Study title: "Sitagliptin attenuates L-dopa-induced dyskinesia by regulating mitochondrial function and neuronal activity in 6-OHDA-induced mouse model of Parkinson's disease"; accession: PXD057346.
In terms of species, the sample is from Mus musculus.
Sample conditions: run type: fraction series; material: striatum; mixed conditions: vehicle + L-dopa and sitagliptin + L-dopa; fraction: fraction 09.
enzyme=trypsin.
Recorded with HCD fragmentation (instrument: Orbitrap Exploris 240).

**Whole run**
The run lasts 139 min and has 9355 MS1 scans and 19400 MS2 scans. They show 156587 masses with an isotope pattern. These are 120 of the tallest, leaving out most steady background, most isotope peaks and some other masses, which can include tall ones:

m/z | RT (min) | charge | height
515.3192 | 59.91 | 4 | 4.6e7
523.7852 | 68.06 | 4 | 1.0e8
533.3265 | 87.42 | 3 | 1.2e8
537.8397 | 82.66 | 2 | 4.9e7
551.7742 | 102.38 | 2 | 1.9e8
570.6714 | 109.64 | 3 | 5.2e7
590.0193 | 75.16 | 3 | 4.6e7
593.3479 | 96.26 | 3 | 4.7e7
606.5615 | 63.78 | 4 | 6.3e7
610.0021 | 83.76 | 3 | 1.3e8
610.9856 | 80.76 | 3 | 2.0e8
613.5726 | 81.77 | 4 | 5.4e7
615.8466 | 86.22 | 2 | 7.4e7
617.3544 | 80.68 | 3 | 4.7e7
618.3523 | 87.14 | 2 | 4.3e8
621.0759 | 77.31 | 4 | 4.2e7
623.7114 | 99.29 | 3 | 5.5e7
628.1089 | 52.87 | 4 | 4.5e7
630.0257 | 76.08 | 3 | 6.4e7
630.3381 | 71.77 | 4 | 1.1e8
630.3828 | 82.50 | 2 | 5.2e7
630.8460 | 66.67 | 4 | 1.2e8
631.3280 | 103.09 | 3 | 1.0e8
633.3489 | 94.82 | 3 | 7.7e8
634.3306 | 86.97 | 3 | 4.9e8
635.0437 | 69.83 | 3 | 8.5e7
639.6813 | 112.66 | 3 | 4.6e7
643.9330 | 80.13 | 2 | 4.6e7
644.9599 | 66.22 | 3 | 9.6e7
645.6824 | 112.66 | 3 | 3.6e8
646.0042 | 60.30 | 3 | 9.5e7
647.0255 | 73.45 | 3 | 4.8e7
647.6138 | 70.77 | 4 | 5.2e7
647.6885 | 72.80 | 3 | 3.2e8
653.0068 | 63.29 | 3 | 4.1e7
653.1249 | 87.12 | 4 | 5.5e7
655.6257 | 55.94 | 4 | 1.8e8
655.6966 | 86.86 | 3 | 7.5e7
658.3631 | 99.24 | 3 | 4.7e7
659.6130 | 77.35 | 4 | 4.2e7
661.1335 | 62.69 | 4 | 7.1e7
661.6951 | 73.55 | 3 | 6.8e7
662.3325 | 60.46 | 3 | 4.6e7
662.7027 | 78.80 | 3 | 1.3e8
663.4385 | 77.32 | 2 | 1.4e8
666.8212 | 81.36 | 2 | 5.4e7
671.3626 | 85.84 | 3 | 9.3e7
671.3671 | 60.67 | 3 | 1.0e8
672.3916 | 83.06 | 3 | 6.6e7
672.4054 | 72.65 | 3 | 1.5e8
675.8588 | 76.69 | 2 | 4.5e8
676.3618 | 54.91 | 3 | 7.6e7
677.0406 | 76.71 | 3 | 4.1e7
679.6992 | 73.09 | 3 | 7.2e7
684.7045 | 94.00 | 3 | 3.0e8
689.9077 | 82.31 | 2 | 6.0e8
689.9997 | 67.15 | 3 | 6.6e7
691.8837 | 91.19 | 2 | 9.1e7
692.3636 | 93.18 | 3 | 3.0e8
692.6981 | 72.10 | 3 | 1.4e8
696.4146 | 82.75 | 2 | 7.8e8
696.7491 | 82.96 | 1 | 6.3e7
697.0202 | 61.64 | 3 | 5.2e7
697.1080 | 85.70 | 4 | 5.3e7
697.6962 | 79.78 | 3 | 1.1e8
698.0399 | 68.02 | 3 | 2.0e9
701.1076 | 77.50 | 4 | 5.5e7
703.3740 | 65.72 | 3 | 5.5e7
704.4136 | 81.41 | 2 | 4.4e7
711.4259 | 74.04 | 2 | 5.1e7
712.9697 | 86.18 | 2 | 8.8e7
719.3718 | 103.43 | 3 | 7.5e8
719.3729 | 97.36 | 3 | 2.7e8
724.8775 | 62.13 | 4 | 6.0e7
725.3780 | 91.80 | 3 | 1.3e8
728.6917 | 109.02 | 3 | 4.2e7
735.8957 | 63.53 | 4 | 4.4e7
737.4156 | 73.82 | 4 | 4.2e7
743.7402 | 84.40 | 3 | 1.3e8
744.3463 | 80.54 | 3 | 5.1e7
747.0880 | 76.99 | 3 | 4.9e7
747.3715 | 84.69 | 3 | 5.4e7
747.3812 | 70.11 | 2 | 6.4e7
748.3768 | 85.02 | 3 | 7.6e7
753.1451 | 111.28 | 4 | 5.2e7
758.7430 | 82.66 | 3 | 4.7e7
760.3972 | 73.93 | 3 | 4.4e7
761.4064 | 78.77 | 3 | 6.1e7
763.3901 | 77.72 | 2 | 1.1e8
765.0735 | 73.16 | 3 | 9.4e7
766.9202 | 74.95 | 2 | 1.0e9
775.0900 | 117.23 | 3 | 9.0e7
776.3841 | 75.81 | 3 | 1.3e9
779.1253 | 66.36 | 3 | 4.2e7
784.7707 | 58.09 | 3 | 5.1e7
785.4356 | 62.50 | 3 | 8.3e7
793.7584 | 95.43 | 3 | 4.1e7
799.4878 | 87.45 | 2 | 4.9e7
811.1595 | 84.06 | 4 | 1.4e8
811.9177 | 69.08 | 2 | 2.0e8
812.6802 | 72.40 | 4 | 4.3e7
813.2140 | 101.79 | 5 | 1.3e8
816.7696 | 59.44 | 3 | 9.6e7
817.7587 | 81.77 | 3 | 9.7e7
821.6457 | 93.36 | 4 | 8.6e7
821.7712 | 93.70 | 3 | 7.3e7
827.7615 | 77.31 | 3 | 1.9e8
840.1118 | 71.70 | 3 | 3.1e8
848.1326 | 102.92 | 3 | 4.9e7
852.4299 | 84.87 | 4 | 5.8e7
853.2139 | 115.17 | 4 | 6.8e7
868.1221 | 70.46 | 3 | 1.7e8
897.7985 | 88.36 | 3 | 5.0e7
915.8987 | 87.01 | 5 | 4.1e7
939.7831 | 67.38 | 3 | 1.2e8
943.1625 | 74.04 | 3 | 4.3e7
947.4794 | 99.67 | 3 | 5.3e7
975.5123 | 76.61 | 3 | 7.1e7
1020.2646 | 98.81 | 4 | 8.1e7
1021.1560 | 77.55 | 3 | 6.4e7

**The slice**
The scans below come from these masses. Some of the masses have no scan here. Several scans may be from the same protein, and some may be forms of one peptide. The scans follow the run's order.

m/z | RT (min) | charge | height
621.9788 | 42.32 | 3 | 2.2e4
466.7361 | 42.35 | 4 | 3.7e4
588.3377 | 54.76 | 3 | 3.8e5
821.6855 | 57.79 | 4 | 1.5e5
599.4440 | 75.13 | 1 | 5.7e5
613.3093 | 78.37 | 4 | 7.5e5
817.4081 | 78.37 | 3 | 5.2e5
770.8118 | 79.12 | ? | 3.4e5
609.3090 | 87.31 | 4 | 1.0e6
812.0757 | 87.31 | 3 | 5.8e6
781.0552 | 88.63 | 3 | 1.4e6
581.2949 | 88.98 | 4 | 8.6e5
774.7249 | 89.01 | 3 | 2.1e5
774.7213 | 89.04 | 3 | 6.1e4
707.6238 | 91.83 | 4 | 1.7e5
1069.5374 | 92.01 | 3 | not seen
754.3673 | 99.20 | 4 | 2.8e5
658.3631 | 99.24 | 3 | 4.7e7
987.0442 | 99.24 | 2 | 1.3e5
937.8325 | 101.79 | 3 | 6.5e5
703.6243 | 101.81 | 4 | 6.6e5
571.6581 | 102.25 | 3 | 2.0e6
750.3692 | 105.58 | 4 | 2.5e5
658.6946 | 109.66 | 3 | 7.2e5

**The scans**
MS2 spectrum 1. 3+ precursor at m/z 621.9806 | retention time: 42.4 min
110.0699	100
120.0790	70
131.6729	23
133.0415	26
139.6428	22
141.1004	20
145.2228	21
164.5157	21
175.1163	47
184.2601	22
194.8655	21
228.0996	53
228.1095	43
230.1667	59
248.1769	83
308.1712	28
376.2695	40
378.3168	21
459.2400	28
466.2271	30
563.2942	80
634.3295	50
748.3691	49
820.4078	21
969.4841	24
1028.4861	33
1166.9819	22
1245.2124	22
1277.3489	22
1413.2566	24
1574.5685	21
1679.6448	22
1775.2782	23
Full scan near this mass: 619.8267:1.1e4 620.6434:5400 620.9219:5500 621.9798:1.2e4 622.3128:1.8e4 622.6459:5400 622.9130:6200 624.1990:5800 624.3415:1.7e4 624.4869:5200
Best match: (+229.16)-GFEANAPAFDRHFR
Conf.: 0.90
Source protein: Synaptojanin-1 (Synj1, Q8CHC4)
Peak labels:
imm(H)	110.0699
imm(F)	120.0790
y1	175.1163
whole tag	230.1667
y4^2	308.1712
y3	459.2400
y7-17^2	466.2271
b3	563.2942
b4	634.3295
b5	748.3691
b8-18	969.4841
y8-17	1028.4861

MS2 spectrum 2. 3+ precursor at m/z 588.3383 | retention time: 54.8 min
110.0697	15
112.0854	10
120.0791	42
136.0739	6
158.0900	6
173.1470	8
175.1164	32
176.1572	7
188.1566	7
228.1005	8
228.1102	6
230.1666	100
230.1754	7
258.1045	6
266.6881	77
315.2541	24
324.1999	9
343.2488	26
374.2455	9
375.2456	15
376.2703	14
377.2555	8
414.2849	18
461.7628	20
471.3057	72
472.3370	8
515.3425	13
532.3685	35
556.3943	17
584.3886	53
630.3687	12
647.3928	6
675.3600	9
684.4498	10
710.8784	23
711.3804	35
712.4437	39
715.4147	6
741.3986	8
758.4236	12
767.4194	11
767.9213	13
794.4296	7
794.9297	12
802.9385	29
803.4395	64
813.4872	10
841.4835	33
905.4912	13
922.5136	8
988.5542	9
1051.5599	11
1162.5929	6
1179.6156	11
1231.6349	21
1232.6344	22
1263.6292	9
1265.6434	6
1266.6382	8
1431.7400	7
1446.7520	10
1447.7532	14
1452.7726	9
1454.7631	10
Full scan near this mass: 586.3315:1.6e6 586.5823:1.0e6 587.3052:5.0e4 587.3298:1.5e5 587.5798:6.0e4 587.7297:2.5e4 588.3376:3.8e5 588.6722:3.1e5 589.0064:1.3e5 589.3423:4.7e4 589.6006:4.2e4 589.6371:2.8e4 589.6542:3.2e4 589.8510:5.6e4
Best match: (+229.16)-LAGIQEFQDK(+229.16)R
Conf.: 0.99
Source protein: Synaptojanin-1 (Synj1, Q8CHC4)
Peak labels:
imm(R-17)	112.0854
imm(F)	120.0791
y1-17	158.0900
y1	175.1164
whole tag	230.1666
QE internal	258.1045
y2^2	266.6881
a1	315.2541
y3^2	324.1999
b1	343.2488
b2	414.2849
y5^2	461.7628
b3	471.3057
y2-17	515.3425
y2	532.3685
a4	556.3943
b4	584.3886
y3-17	630.3687
y3	647.3928
y9^2	675.3600
a5	684.4498
y10^2	710.8784
y10^2 M+1	711.3804
b5	712.4437
y4-17	758.4236
a6	813.4872
b6	841.4835
y5-17	905.4912
y5	922.5136
b7	988.5542
y6	1051.5599
y7-17	1162.5929
y7	1179.6156
b9	1231.6349
b9 M+1	1232.6344

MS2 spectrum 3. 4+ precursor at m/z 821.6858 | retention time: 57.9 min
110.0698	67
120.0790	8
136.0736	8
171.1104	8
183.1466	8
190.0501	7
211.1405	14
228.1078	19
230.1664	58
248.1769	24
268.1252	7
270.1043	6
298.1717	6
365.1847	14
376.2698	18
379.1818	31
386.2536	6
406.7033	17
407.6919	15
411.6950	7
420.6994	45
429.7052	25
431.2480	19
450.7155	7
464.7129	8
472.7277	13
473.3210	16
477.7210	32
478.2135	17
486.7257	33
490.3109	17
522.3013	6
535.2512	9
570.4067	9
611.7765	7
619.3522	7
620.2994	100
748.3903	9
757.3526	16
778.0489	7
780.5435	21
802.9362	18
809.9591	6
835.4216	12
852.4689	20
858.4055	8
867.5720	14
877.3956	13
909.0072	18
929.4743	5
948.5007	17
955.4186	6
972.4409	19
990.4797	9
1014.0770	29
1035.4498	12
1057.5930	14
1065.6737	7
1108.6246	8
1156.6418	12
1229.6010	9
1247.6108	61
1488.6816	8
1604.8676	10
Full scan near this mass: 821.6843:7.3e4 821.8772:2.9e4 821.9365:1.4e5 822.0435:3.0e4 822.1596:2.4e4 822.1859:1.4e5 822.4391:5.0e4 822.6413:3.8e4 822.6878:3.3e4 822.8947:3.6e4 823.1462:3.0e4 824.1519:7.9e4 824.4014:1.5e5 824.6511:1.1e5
Best match: (+229.16)-TSSDHTNPTSPLLVK(+229.16)PSDLSEENK(+229.16)
Conf.: 0.99
Source protein: RalBP1-associated Eps domain-containing protein 1 (Reps1, O54916)
Peak labels:
imm(H)	110.0698
PL-28 internal	183.1466
PL internal	211.1405
whole tag	230.1664
SPL internal	298.1717
y1	376.2698
b5^2	379.1818
b6-18^2	420.6994
b6^2	429.7052
b7-18^2	477.7210
b7-17^2	478.2135
b7^2	486.7257
y2	490.3109
b8^2	535.2512
LVK(+229.16) internal	570.4067
y3	619.3522
b4	620.2994
y4	748.3903
b5	757.3526
PLLVK(+229.16) internal	780.5435
y10^2	802.9362
y5	835.4216
y11^2	852.4689
b6	858.4055
y12^2	909.0072
y6	948.5007
b7-17	955.4186
b7	972.4409
y14^2	1014.0770
y15^2	1057.5930
y17^2	1156.6418
y9-18	1229.6010
y9	1247.6108
y10	1604.8676

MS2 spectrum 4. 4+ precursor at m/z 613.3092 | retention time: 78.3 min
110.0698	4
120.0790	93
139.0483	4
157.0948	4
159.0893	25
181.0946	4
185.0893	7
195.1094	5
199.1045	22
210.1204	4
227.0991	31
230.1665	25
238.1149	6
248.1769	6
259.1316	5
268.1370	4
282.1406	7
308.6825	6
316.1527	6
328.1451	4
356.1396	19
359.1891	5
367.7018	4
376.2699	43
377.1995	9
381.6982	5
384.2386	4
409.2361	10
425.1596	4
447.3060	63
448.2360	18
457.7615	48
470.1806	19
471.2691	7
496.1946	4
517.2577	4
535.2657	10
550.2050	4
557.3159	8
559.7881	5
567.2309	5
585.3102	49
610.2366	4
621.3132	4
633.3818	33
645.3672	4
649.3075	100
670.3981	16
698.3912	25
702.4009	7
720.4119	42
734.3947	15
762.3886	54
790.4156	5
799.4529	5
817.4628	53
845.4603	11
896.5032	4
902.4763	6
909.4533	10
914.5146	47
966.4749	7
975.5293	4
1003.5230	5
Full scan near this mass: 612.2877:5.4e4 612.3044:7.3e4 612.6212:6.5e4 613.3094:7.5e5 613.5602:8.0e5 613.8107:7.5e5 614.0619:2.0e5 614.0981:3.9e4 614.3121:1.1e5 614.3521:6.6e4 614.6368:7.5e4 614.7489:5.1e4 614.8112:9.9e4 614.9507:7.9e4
Best match: (+229.16)-M(+15.99)ASNIFGTPEENPPSWAK(+229.16)
Conf.: 0.99
Source protein: Jupiter microtubule associated homolog 1 (Jpt1, P97825)
Peak labels:
imm(F)	120.0790
PS-28 internal	157.0948
imm(W)	159.0893
TP-18 internal	181.0946
PS internal	185.0893
PP internal	195.1094
TP internal	199.1045
PE internal	227.0991
whole tag	230.1665
PPS internal	282.1406
y3-17^2	308.6825
TPE internal	328.1451
PEE internal	356.1396
y1	376.2699
b1	377.1995
b2-64	384.2386
y5^2	409.2361
y2	447.3060
b2	448.2360
y6^2	457.7615
PEEN internal	470.1806
b3-64	471.2691
b3-18	517.2577
b3	535.2657
PEENP internal	567.2309
b4-64	585.3102
a4	621.3132
y3	633.3818
b4	649.3075
b5-64	698.3912
y4-18	702.4009
y4	720.4119
a5	734.3947
b5	762.3886
y5-18	799.4529
y5	817.4628
b6-64	845.4603
y6-18	896.5032
b7-64	902.4763
b6	909.4533
y6	914.5146
b7	966.4749
b8-64	1003.5230

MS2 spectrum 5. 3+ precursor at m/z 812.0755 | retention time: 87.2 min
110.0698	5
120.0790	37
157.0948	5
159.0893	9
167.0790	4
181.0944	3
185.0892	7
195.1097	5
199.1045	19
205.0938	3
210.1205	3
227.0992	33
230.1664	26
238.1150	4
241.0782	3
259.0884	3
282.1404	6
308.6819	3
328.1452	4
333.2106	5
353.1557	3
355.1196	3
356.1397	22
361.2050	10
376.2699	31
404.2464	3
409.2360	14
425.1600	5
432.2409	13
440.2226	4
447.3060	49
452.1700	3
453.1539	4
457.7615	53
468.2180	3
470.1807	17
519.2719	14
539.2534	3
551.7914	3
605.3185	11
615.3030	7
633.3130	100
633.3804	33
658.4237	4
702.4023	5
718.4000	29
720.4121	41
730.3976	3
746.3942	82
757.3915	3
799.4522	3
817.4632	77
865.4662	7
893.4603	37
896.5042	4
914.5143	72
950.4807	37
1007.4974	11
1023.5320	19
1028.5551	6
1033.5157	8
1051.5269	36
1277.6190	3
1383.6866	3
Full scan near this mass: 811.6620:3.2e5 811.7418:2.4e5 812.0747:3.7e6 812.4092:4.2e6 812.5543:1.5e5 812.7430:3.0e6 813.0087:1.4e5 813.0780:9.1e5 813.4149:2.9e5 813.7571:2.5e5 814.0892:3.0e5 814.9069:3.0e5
Compared with scan 4, the neutral mass is about 16.00 Da lighter. Recurring here: that scan's y1, y2, y3, y4, y5, y5^2, y6 and y6^2. Moved by the same mass: scan 4's b1 to 361.2050, b2 to 432.2409, b3 to 519.2719, b4 to 633.3130, b5 to 746.3942.
Best match: (+229.16)-MASNIFGTPEENPPSWAK(+229.16)
Conf.: 0.99
Source protein: Jupiter microtubule associated homolog 1 (Jpt1, P97825)
Peak labels:
imm(F)	120.0790
PS-28 internal	157.0948
imm(W)	159.0893
PS-18 internal	167.0790
TP-18 internal	181.0944
PS internal	185.0892
PP internal	195.1097
TP internal	199.1045
FG internal	205.0938
PE internal	227.0992
whole tag	230.1664
EE-18 internal	241.0782
EE internal	259.0884
PPS internal	282.1404
y3-17^2	308.6819
TPE internal	328.1452
a1	333.2106
PEE internal	356.1397
b1	361.2050
y1	376.2699
a2	404.2464
y5^2	409.2360
b2	432.2409
y2	447.3060
y6^2	457.7615
PPSW internal	468.2180
PEEN internal	470.1807
b3	519.2719
PPSWA internal	539.2534
a4	605.3185
b4-18	615.3030
b4	633.3130
y3	633.3804
y4-18	702.4023
a5	718.4000
y4	720.4121
b5	746.3942
y5-18	799.4522
y5	817.4632
a6	865.4662
b6	893.4603
y6-18	896.5042
y6	914.5143
b7	950.4807
a8	1023.5320
y7	1028.5551
b8-18	1033.5157
b8	1051.5269
b10	1277.6190
y10	1383.6866

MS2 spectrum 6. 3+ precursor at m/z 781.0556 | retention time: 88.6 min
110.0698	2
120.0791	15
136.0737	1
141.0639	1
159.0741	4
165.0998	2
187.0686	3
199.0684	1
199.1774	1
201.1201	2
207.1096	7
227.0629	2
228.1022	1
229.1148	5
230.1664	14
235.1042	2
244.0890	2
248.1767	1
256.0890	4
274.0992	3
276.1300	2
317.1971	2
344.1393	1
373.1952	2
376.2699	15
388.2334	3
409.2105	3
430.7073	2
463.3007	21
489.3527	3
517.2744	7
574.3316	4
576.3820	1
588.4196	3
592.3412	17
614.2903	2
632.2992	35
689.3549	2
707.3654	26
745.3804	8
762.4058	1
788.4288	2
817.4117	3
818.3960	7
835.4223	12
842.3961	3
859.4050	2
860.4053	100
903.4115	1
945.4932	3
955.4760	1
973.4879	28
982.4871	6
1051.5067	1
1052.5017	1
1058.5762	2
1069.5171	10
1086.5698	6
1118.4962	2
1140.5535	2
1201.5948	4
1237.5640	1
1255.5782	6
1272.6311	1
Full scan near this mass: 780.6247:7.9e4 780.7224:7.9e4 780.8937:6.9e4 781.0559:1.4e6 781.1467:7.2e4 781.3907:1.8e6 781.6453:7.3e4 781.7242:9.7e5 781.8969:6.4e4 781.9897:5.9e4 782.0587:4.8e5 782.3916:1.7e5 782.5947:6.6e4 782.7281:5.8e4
Best match: (+229.16)-SAEDLDLLN(+0.98)ASFQDESK(+229.16)
Conf.: 0.99
Source protein: Synaptojanin-1 (Synj1, Q8CHC4)
Peak labels:
imm(F)	120.0791
AS-18 internal	141.0639
AS internal	159.0741
N(+0.98)A internal	187.0686
DL-28 internal	201.1201
SF-28 internal	207.1096
DL internal	229.1148
whole tag	230.1664
SF internal	235.1042
QD internal	244.0890
N(+0.98)AS-18 internal	256.0890
N(+0.98)AS internal	274.0992
FQ internal	276.1300
b1	317.1971
DLD internal	344.1393
y1	376.2699
b2	388.2334
y5-18^2	409.2105
y2	463.3007
b3	517.2744
y3-18	574.3316
y3	592.3412
b4-18	614.2903
b4	632.2992
y4-18	689.3549
y4	707.3654
b5	745.3804
y5-18	817.4117
y5-17	818.3960
y5	835.4223
b6-18	842.3961
b6	860.4053
a7	945.4932
b7-18	955.4760
b7	973.4879
y6	982.4871
y7-18	1051.5067
y7-17	1052.5017
a8	1058.5762
y7	1069.5171
b8	1086.5698
y8	1140.5535
b9	1201.5948
y9-18	1237.5640
y9	1255.5782
b10	1272.6311

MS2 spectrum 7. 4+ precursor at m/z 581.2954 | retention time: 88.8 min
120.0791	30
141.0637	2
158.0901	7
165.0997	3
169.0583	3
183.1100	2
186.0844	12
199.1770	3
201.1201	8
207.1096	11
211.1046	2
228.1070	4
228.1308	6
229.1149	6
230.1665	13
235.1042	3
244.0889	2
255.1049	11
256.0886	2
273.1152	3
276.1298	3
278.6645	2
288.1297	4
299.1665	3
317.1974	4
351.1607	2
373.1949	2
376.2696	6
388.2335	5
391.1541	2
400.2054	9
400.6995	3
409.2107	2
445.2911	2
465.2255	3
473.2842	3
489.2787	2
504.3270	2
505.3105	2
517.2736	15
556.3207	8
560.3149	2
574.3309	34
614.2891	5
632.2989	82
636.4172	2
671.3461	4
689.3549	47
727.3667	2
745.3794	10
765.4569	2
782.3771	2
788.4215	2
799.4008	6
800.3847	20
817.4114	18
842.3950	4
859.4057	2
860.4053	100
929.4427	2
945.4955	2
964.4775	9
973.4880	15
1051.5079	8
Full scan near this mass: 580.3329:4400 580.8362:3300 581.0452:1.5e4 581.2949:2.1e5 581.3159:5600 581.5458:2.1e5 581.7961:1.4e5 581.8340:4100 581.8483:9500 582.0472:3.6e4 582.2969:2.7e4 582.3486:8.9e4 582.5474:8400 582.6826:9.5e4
Against scan 6, the neutral mass is about 18.99 Da lighter. Recurring here: scan 6's b1, b2, b3, b4, b5, b6, b7 and y1.
Best match: (+229.16)-SAEDLDLLNASFQDES(-18.01)K(+229.16)
Conf.: 0.85
Other contenders: (+229.16)-SAEDLDLLNASFQDE(-18.01)SK(+229.16) (0.05)
The site of the modification is ambiguous.
Source protein: Synaptojanin-1 (Synj1, Q8CHC4)
Peak labels under the best match:
imm(F)	120.0791
NA-28 internal	158.0901
NA internal	186.0844
DL-28 internal	201.1201
SF-28 internal	207.1096
LN internal	228.1308
DL internal	229.1149
whole tag	230.1665
SF internal	235.1042
QD internal	244.0889
NAS-18 internal	255.1049
NAS internal	273.1152
FQ internal	276.1298
y3-18^2	278.6645
LNA internal	299.1665
b1	317.1974
y1	376.2696
b2	388.2335
FQD internal	391.1541
y5-18^2	400.2054
y5-17^2	400.6995
y5^2	409.2107
y2	445.2911
a3	489.2787
b3	517.2736
y3-18	556.3207
y3	574.3309
b4-18	614.2891
b4	632.2989
y4-18	671.3461
y4	689.3549
b5-18	727.3667
b5	745.3794
y5-18	799.4008
y5-17	800.3847
y5	817.4114
b6-18	842.3950
b6	860.4053
a7	945.4955
y6	964.4775
b7	973.4880
y7	1051.5079

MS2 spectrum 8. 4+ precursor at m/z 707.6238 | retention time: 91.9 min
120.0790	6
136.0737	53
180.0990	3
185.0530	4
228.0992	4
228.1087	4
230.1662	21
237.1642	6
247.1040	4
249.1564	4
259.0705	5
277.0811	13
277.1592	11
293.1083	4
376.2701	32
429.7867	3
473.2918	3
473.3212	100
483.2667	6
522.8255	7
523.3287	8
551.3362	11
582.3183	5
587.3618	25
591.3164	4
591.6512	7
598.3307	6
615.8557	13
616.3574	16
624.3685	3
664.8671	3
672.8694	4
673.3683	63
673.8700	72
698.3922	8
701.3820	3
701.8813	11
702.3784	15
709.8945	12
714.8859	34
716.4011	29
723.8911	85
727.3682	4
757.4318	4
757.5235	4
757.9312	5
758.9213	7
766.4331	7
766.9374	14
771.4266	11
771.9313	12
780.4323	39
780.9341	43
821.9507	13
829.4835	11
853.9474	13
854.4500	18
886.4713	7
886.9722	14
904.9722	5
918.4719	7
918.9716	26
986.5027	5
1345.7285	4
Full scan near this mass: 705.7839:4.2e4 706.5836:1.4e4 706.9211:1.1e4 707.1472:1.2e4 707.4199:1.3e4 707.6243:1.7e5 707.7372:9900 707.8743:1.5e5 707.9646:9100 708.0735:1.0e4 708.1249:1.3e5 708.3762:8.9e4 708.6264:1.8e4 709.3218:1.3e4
Best match: (+229.16)-K(+229.16)GITWGEDTLM(+15.99)EYLENPK(+229.16)
Conf.: 0.99
Source protein: Cytochrome c, somatic (Cycs, P62897)
Peak labels:
imm(Y)	136.0737
whole tag	230.1662
y2^2	237.1642
M(+15.99)E-18 internal	259.0705
M(+15.99)E internal	277.0811
EY internal	293.1083
y1	376.2701
b4^2	429.7867
y2	473.3212
b5^2	522.8255
b5^2 M+1	523.3287
b6^2	551.3362
y3	587.3618
b7^2	615.8557
b7^2 M+1	616.3574
b8^2	673.3683
b8^2 M+1	673.8700
y4-18	698.3922
b9-18^2	714.8859
y4	716.4011
b9^2	723.8911
b3	757.5235
b10-18^2	771.4266
b10-18^2 M+1	771.9313
b10^2	780.4323
b10^2 M+1	780.9341
y5	829.4835
b11^2	853.9474
b11^2 M+1	854.4500
b12^2	918.4719
b8	1345.7285

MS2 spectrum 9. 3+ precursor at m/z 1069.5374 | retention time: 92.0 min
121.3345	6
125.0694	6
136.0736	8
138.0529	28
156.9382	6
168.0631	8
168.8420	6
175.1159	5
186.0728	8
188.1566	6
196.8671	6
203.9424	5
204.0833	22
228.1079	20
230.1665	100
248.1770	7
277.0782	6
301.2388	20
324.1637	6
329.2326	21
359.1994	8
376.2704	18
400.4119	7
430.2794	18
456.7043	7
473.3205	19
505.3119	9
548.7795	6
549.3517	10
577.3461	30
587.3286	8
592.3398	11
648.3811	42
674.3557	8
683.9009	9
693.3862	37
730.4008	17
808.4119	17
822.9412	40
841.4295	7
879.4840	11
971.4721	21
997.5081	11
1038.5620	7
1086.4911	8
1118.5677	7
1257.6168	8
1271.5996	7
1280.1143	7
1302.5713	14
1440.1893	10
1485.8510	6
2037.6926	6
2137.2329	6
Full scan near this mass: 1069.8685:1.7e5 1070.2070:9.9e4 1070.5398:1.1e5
Best match: (+229.16)-VTFAPTYK(+229.16)YDLFSEDYDTSEK(+229.16)
Conf.: 0.99
Source protein: Synaptojanin-1 (Synj1, Q8CHC4)
Peak labels:
imm(Y)	136.0736
whole tag	230.1665
a1	301.2388
b1	329.2326
y1	376.2704
b2	430.2794
y2	505.3119
a3	549.3517
b3	577.3461
y3	592.3398
b4	648.3811
b8^2	683.9009
y4	693.3862
y5	808.4119
b10^2	822.9412
b11^2	879.4840
y6	971.4721
PTYK(+229.16)YD internal	997.5081
y7	1086.4911
b15^2	1118.5677
b17^2	1257.6168
y17-17^2	1271.5996
y17^2	1280.1143
y9	1302.5713

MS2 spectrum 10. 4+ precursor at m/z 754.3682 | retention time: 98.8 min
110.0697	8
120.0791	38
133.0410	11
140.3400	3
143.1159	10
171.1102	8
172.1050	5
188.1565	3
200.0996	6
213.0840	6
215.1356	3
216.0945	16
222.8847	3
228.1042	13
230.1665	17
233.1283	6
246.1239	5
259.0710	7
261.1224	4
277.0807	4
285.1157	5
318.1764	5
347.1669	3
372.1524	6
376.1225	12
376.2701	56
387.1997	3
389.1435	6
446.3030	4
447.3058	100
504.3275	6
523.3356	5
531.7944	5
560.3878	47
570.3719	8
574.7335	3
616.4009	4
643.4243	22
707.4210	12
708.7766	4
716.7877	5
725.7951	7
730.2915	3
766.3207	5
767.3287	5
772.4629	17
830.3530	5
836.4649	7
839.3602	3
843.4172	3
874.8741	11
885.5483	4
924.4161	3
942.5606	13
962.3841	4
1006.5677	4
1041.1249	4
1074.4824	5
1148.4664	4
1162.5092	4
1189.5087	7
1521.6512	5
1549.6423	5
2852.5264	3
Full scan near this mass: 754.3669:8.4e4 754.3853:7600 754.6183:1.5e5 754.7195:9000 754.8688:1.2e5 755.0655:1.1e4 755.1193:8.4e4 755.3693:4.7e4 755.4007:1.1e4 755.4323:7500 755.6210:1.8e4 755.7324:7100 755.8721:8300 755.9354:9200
Best match: TNC(+57.02)LDC(+57.02)LDRTNSVQAFLGLEM(+15.99)LAK(+229.16)
Conf.: 0.99
Source protein: Synaptojanin-1 (Synj1, Q8CHC4)
Peak labels:
imm(F)	120.0791
imm(C(cam))	133.0410
LG-28 internal	143.1159
LG internal	171.1102
QA-28 internal	172.1050
QA internal	200.0996
b2	216.0945
whole tag	230.1665
M(+15.99)L-28 internal	233.1283
EM(+15.99)-18 internal	259.0710
M(+15.99)L internal	261.1224
EM(+15.99) internal	277.0807
FLG internal	318.1764
QAF internal	347.1669
b3	376.1225
y1	376.2701
C(+57.02)LD internal	389.1435
y2	447.3058
y3	560.3878
b9^2	574.7335
y4-64	643.4243
y4	707.4210
b12-18^2	716.7877
b12^2	725.7951
b13-18^2	766.3207
y5-64	772.4629
b14-18^2	830.3530
y5	836.4649
b14^2	839.3602
b15^2	874.8741
y6-64	885.5483
y7	1006.5677
b9	1148.4664
a13	1521.6512
b13	1549.6423

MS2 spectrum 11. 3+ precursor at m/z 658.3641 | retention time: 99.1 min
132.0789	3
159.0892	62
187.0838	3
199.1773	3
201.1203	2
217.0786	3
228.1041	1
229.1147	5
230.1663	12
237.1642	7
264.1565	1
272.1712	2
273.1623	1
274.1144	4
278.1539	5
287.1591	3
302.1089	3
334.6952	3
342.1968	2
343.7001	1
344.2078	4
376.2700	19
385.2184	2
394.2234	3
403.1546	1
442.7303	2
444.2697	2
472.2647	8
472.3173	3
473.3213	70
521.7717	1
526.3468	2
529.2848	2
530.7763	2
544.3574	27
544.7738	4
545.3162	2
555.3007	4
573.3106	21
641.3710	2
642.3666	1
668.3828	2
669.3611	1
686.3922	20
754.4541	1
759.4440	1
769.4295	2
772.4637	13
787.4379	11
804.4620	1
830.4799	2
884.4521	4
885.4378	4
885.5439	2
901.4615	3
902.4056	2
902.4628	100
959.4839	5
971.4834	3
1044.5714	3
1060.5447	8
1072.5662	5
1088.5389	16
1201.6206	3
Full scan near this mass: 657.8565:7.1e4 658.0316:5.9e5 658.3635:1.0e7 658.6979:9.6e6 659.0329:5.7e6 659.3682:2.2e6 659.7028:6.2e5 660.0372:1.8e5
Best match: (+229.16)-NQTLTDWLLDAPK(+229.16)
Conf.: 0.99
Source protein: Synaptojanin-1 (Synj1, Q8CHC4)
Peak labels:
imm(W)	159.0892
LD-28 internal	201.1203
TD internal	217.0786
LD internal	229.1147
whole tag	230.1663
y2^2	237.1642
DW-28 internal	274.1144
DW internal	302.1089
LLD internal	342.1968
b1	344.2078
y1	376.2700
TDW internal	403.1546
a2	444.2697
b2	472.2647
y2	473.3213
y3-18	526.3468
y3	544.3574
a3	545.3162
b3-18	555.3007
b3	573.3106
y4-18	641.3710
b4-18	668.3828
b4-17	669.3611
b4	686.3922
y5-18	754.4541
a5	759.4440
b5-18	769.4295
y5	772.4637
b5	787.4379
b6-18	884.4521
b6-17	885.4378
y6	885.5439
b6	902.4628
a7	1060.5447
b7	1088.5389
b8	1201.6206

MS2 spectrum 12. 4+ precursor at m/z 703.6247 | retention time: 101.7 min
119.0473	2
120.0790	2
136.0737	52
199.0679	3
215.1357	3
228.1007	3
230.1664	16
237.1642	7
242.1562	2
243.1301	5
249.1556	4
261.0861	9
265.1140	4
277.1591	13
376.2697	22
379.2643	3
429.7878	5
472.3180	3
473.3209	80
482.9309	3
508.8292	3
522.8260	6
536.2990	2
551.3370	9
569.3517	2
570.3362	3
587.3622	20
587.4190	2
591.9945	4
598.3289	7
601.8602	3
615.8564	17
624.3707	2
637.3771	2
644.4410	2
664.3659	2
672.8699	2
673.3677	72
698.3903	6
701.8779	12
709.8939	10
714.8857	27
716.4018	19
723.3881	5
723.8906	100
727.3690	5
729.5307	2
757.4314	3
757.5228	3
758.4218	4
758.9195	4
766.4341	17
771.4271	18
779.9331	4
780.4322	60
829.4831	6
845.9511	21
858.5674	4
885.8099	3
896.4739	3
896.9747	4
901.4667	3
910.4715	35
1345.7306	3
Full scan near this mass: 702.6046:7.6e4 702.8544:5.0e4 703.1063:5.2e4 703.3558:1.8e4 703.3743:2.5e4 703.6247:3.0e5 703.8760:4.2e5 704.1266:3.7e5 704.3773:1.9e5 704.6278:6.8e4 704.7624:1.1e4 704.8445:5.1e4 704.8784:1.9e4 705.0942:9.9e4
Against scan 8, this peptide measures about 16.00 Da lighter. Shared peaks include that scan's b9^2, b10^2, y1, y2, y2^2, y3, y4 and y5. Shifted by that mass, divided by the ion's charge: that scan's b11^2 to 845.9511, b12^2 to 910.4715.
Best match: (+229.16)-K(+229.16)GITWGEDTLMEYLENPK(+229.16)
Conf.: 0.99
Source protein: Cytochrome c, somatic (Cycs, P62897)
Peak labels:
imm(Y)	136.0737
IT internal	215.1357
whole tag	230.1664
y2^2	237.1642
LE internal	243.1301
ME internal	261.0861
y1	376.2697
b3^2	379.2643
b4^2	429.7878
y2	473.3209
b5^2	522.8260
b6^2	551.3370
y3-18	569.3517
y3-17	570.3362
y3	587.3622
b1	587.4190
b7^2	615.8564
b2	644.4410
b8-18^2	664.3659
b8^2	673.3677
y4-18	698.3903
b9-18^2	714.8857
y4	716.4018
b9^2	723.8906
a3	729.5307
b3	757.5228
b10-18^2	771.4271
b10^2	780.4322
y5	829.4831
b11^2	845.9511
b4	858.5674
b12-18^2	901.4667
b12^2	910.4715
b8	1345.7306

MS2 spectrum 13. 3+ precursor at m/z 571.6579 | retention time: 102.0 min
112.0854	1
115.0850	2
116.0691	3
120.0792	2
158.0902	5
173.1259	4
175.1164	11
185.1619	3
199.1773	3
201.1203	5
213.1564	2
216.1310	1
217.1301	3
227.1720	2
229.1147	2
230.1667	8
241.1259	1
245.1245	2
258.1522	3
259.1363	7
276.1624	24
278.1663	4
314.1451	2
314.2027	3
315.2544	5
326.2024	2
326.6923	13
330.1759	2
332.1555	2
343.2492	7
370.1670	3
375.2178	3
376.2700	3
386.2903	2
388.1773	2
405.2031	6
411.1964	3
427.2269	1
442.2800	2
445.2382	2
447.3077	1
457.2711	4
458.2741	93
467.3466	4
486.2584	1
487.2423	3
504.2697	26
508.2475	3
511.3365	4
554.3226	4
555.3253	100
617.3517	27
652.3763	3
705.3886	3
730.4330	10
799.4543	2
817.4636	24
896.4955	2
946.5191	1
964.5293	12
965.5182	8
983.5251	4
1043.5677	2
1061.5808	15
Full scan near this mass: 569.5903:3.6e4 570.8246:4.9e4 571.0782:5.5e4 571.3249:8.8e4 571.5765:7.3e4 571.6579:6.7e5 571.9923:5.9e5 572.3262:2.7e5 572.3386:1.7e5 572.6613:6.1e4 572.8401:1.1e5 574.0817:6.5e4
Best match: (+229.16)-LDPPPFSLIVETR
Conf.: 0.99
Source protein: Synaptojanin-1 (Synj1, Q8CHC4)
Peak labels:
imm(R-17)	112.0854
imm(F)	120.0792
y1-17	158.0902
SL-28 internal	173.1259
y1	175.1164
IV-28 internal	185.1619
LI-28 internal	199.1773
SL internal	201.1203
IV internal	213.1564
PF-28 internal	217.1301
LI internal	227.1720
VE internal	229.1147
whole tag	230.1667
PF internal	245.1245
y2-18	258.1522
y2-17	259.1363
y2	276.1624
PFS-18 internal	314.1451
SLI internal	314.2027
a1	315.2544
PFS internal	332.1555
b1	343.2492
y3-17	388.1773
y3	405.2031
PFSL internal	445.2382
b2	458.2741
y4-18	486.2584
y4-17	487.2423
y4	504.2697
b3	555.3253
y5	617.3517
b4	652.3763
y6	730.4330
y7-18	799.4543
y7	817.4636
b6	896.4955
y8-18	946.5191
y8	964.5293
b7-18	965.5182
b7	983.5251
y9-18	1043.5677
y9	1061.5808

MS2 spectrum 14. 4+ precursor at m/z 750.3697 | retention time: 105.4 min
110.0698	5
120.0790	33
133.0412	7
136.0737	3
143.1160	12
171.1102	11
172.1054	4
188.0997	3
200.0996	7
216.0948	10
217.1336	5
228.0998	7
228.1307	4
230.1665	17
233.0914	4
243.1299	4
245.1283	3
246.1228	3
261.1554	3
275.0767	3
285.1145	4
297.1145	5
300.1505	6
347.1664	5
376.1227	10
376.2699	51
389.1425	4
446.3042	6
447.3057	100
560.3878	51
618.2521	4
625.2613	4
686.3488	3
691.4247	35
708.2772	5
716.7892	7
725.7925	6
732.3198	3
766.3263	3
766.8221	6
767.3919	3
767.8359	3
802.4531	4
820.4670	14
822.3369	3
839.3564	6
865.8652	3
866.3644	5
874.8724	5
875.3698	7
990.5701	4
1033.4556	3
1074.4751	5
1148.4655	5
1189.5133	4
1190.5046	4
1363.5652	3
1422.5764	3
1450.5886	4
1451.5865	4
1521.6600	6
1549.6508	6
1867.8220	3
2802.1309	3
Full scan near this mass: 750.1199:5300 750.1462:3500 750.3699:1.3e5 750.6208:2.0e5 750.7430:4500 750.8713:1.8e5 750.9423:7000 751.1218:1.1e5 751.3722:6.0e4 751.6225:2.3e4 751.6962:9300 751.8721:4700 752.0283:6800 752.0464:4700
Relative to scan 10, this peptide measures about 15.99 Da lighter. The peaks in common include that scan's b9, b12^2, b13, b14^2, b15^2, y1, y2 and y3. Shifted by that mass: that scan's y4 to 691.4247, y5 to 820.4670, y7 to 990.5701.
Best match: TNC(+57.02)LDC(+57.02)LDRTNSVQAFLGLEMLAK(+229.16)
Conf.: 0.99
Source protein: Synaptojanin-1 (Synj1, Q8CHC4)
Peak labels:
imm(F)	120.0790
imm(C(cam))	133.0412
LG-28 internal	143.1160
LG internal	171.1102
QA-28 internal	172.1054
a2	188.0997
QA internal	200.0996
b2	216.0948
ML-28 internal	217.1336
VQ internal	228.1307
whole tag	230.1665
LE internal	243.1299
ML internal	245.1283
FL internal	261.1554
NC(+57.02) internal	275.0767
GLE internal	300.1505
QAF internal	347.1664
b3	376.1227
y1	376.2699
C(+57.02)LD internal	389.1425
y2	447.3057
y3	560.3878
b10^2	625.2613
y4	691.4247
b12-18^2	716.7892
b12^2	725.7925
b13-18^2	766.3263
b13-17^2	766.8221
y5-18	802.4531
y5	820.4670
b14^2	839.3564
b15-18^2	865.8652
b15-17^2	866.3644
b15^2	874.8724
b15^2 M+1	875.3698
y7	990.5701
b18^2	1033.4556
b9	1148.4655
b12	1450.5886
b12 M+1	1451.5865
a13	1521.6600
b13	1549.6508

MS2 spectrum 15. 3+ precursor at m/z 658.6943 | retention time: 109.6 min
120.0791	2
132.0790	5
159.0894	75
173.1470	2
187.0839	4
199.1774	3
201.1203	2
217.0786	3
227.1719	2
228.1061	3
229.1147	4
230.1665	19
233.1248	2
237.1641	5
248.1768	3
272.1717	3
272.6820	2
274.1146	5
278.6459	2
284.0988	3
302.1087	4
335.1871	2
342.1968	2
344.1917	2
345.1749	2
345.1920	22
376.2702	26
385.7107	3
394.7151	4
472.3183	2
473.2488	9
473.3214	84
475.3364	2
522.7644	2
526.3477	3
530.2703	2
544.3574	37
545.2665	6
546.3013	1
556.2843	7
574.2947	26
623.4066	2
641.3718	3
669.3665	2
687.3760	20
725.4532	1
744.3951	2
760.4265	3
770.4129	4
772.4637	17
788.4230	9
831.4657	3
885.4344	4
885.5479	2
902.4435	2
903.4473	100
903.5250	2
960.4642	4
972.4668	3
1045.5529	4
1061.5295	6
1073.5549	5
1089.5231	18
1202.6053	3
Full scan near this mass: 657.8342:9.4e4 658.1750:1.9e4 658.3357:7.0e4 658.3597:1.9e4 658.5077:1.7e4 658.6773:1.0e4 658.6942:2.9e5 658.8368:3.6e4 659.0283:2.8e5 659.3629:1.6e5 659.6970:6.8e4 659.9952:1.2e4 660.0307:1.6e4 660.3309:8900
Against scan 11, this peptide measures about 0.99 Da heavier. Recurring here: that scan's y1, y2, y2^2, y3, y5 and y6. Moved by the same mass: that scan's b1 to 345.1920, b2 to 473.2488, b3 to 574.2947, b4 to 687.3760, b5 to 788.4230.
Best match: (+229.16)-N(+0.98)QTLTDWLLDAPK(+229.16)
Conf.: 0.99
Source protein: Synaptojanin-1 (Synj1, Q8CHC4)
Peak labels:
imm(W)	159.0894
LL-28 internal	199.1774
LD-28 internal	201.1203
TD internal	217.0786
LL internal	227.1719
LD internal	229.1147
whole tag	230.1665
y2^2	237.1641
y3^2	272.6820
DW-28 internal	274.1146
DW internal	302.1087
LLD internal	342.1968
b1	345.1920
y1	376.2702
b2	473.2488
y2	473.3214
y3-18	526.3477
y3	544.3574
a3	546.3013
b3-18	556.2843
b3	574.2947
y4-18	641.3718
b4-18	669.3665
b4	687.3760
a5	760.4265
b5-18	770.4129
y5	772.4637
b5	788.4230
b6-18	885.4344
y6	885.5479
b6	903.4473
a7	1061.5295
b7	1089.5231
b8	1202.6053

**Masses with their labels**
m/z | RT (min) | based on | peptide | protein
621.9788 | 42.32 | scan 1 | (+229.16)-GFEANAPAFDRHFR | Synj1
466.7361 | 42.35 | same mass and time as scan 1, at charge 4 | (+229.16)-GFEANAPAFDRHFR | Synj1
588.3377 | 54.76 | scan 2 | (+229.16)-LAGIQEFQDK(+229.16)R | Synj1
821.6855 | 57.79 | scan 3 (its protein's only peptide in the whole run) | (+229.16)-TSSDHTNPTSPLLVK(+229.16)PSDLSEENK(+229.16) | Reps1 (rests on one peptide)
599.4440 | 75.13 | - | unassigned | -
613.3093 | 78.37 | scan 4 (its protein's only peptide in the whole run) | (+229.16)-M(+15.99)ASNIFGTPEENPPSWAK(+229.16) | Jpt1 (rests on one peptide)
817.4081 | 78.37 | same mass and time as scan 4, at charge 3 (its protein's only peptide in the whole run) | (+229.16)-M(+15.99)ASNIFGTPEENPPSWAK(+229.16) | Jpt1 (rests on one peptide)
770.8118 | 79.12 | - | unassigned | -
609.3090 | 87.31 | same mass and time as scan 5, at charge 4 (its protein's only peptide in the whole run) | (+229.16)-MASNIFGTPEENPPSWAK(+229.16) | Jpt1 (rests on one peptide)
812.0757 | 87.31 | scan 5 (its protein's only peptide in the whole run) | (+229.16)-MASNIFGTPEENPPSWAK(+229.16) | Jpt1 (rests on one peptide)
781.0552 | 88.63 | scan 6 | (+229.16)-SAEDLDLLN(+0.98)ASFQDESK(+229.16) | Synj1
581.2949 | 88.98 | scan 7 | (+229.16)-SAEDLDLLNASFQDES(-18.01)K(+229.16) (site uncertain) | Synj1
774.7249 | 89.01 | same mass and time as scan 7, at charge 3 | (+229.16)-SAEDLDLLNASFQDES(-18.01)K(+229.16) (site uncertain) | Synj1
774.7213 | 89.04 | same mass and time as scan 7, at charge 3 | (+229.16)-SAEDLDLLNASFQDES(-18.01)K(+229.16) (site uncertain) | Synj1
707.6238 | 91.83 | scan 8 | (+229.16)-K(+229.16)GITWGEDTLM(+15.99)EYLENPK(+229.16) | Cycs
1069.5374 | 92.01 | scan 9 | (+229.16)-VTFAPTYK(+229.16)YDLFSEDYDTSEK(+229.16) | Synj1
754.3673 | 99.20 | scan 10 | TNC(+57.02)LDC(+57.02)LDRTNSVQAFLGLEM(+15.99)LAK(+229.16) | Synj1
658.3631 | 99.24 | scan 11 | (+229.16)-NQTLTDWLLDAPK(+229.16) | Synj1
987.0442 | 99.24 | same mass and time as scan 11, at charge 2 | (+229.16)-NQTLTDWLLDAPK(+229.16) | Synj1
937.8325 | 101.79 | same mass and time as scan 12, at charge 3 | (+229.16)-K(+229.16)GITWGEDTLMEYLENPK(+229.16) | Cycs
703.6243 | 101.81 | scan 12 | (+229.16)-K(+229.16)GITWGEDTLMEYLENPK(+229.16) | Cycs
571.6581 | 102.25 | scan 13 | (+229.16)-LDPPPFSLIVETR | Synj1
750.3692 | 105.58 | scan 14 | TNC(+57.02)LDC(+57.02)LDRTNSVQAFLGLEMLAK(+229.16) | Synj1
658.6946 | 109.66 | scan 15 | (+229.16)-N(+0.98)QTLTDWLLDAPK(+229.16) | Synj1

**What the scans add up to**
- Scans 1, 2, 6, 7, 9, 10, 11, 13, 14 and 15: 7 peptides of Synaptojanin-1 (Synj1, Q8CHC4). These scans cover residues 13-25, 274-287, 381-404, 555-578, 778-798 and 820-836 of its 1574 residues.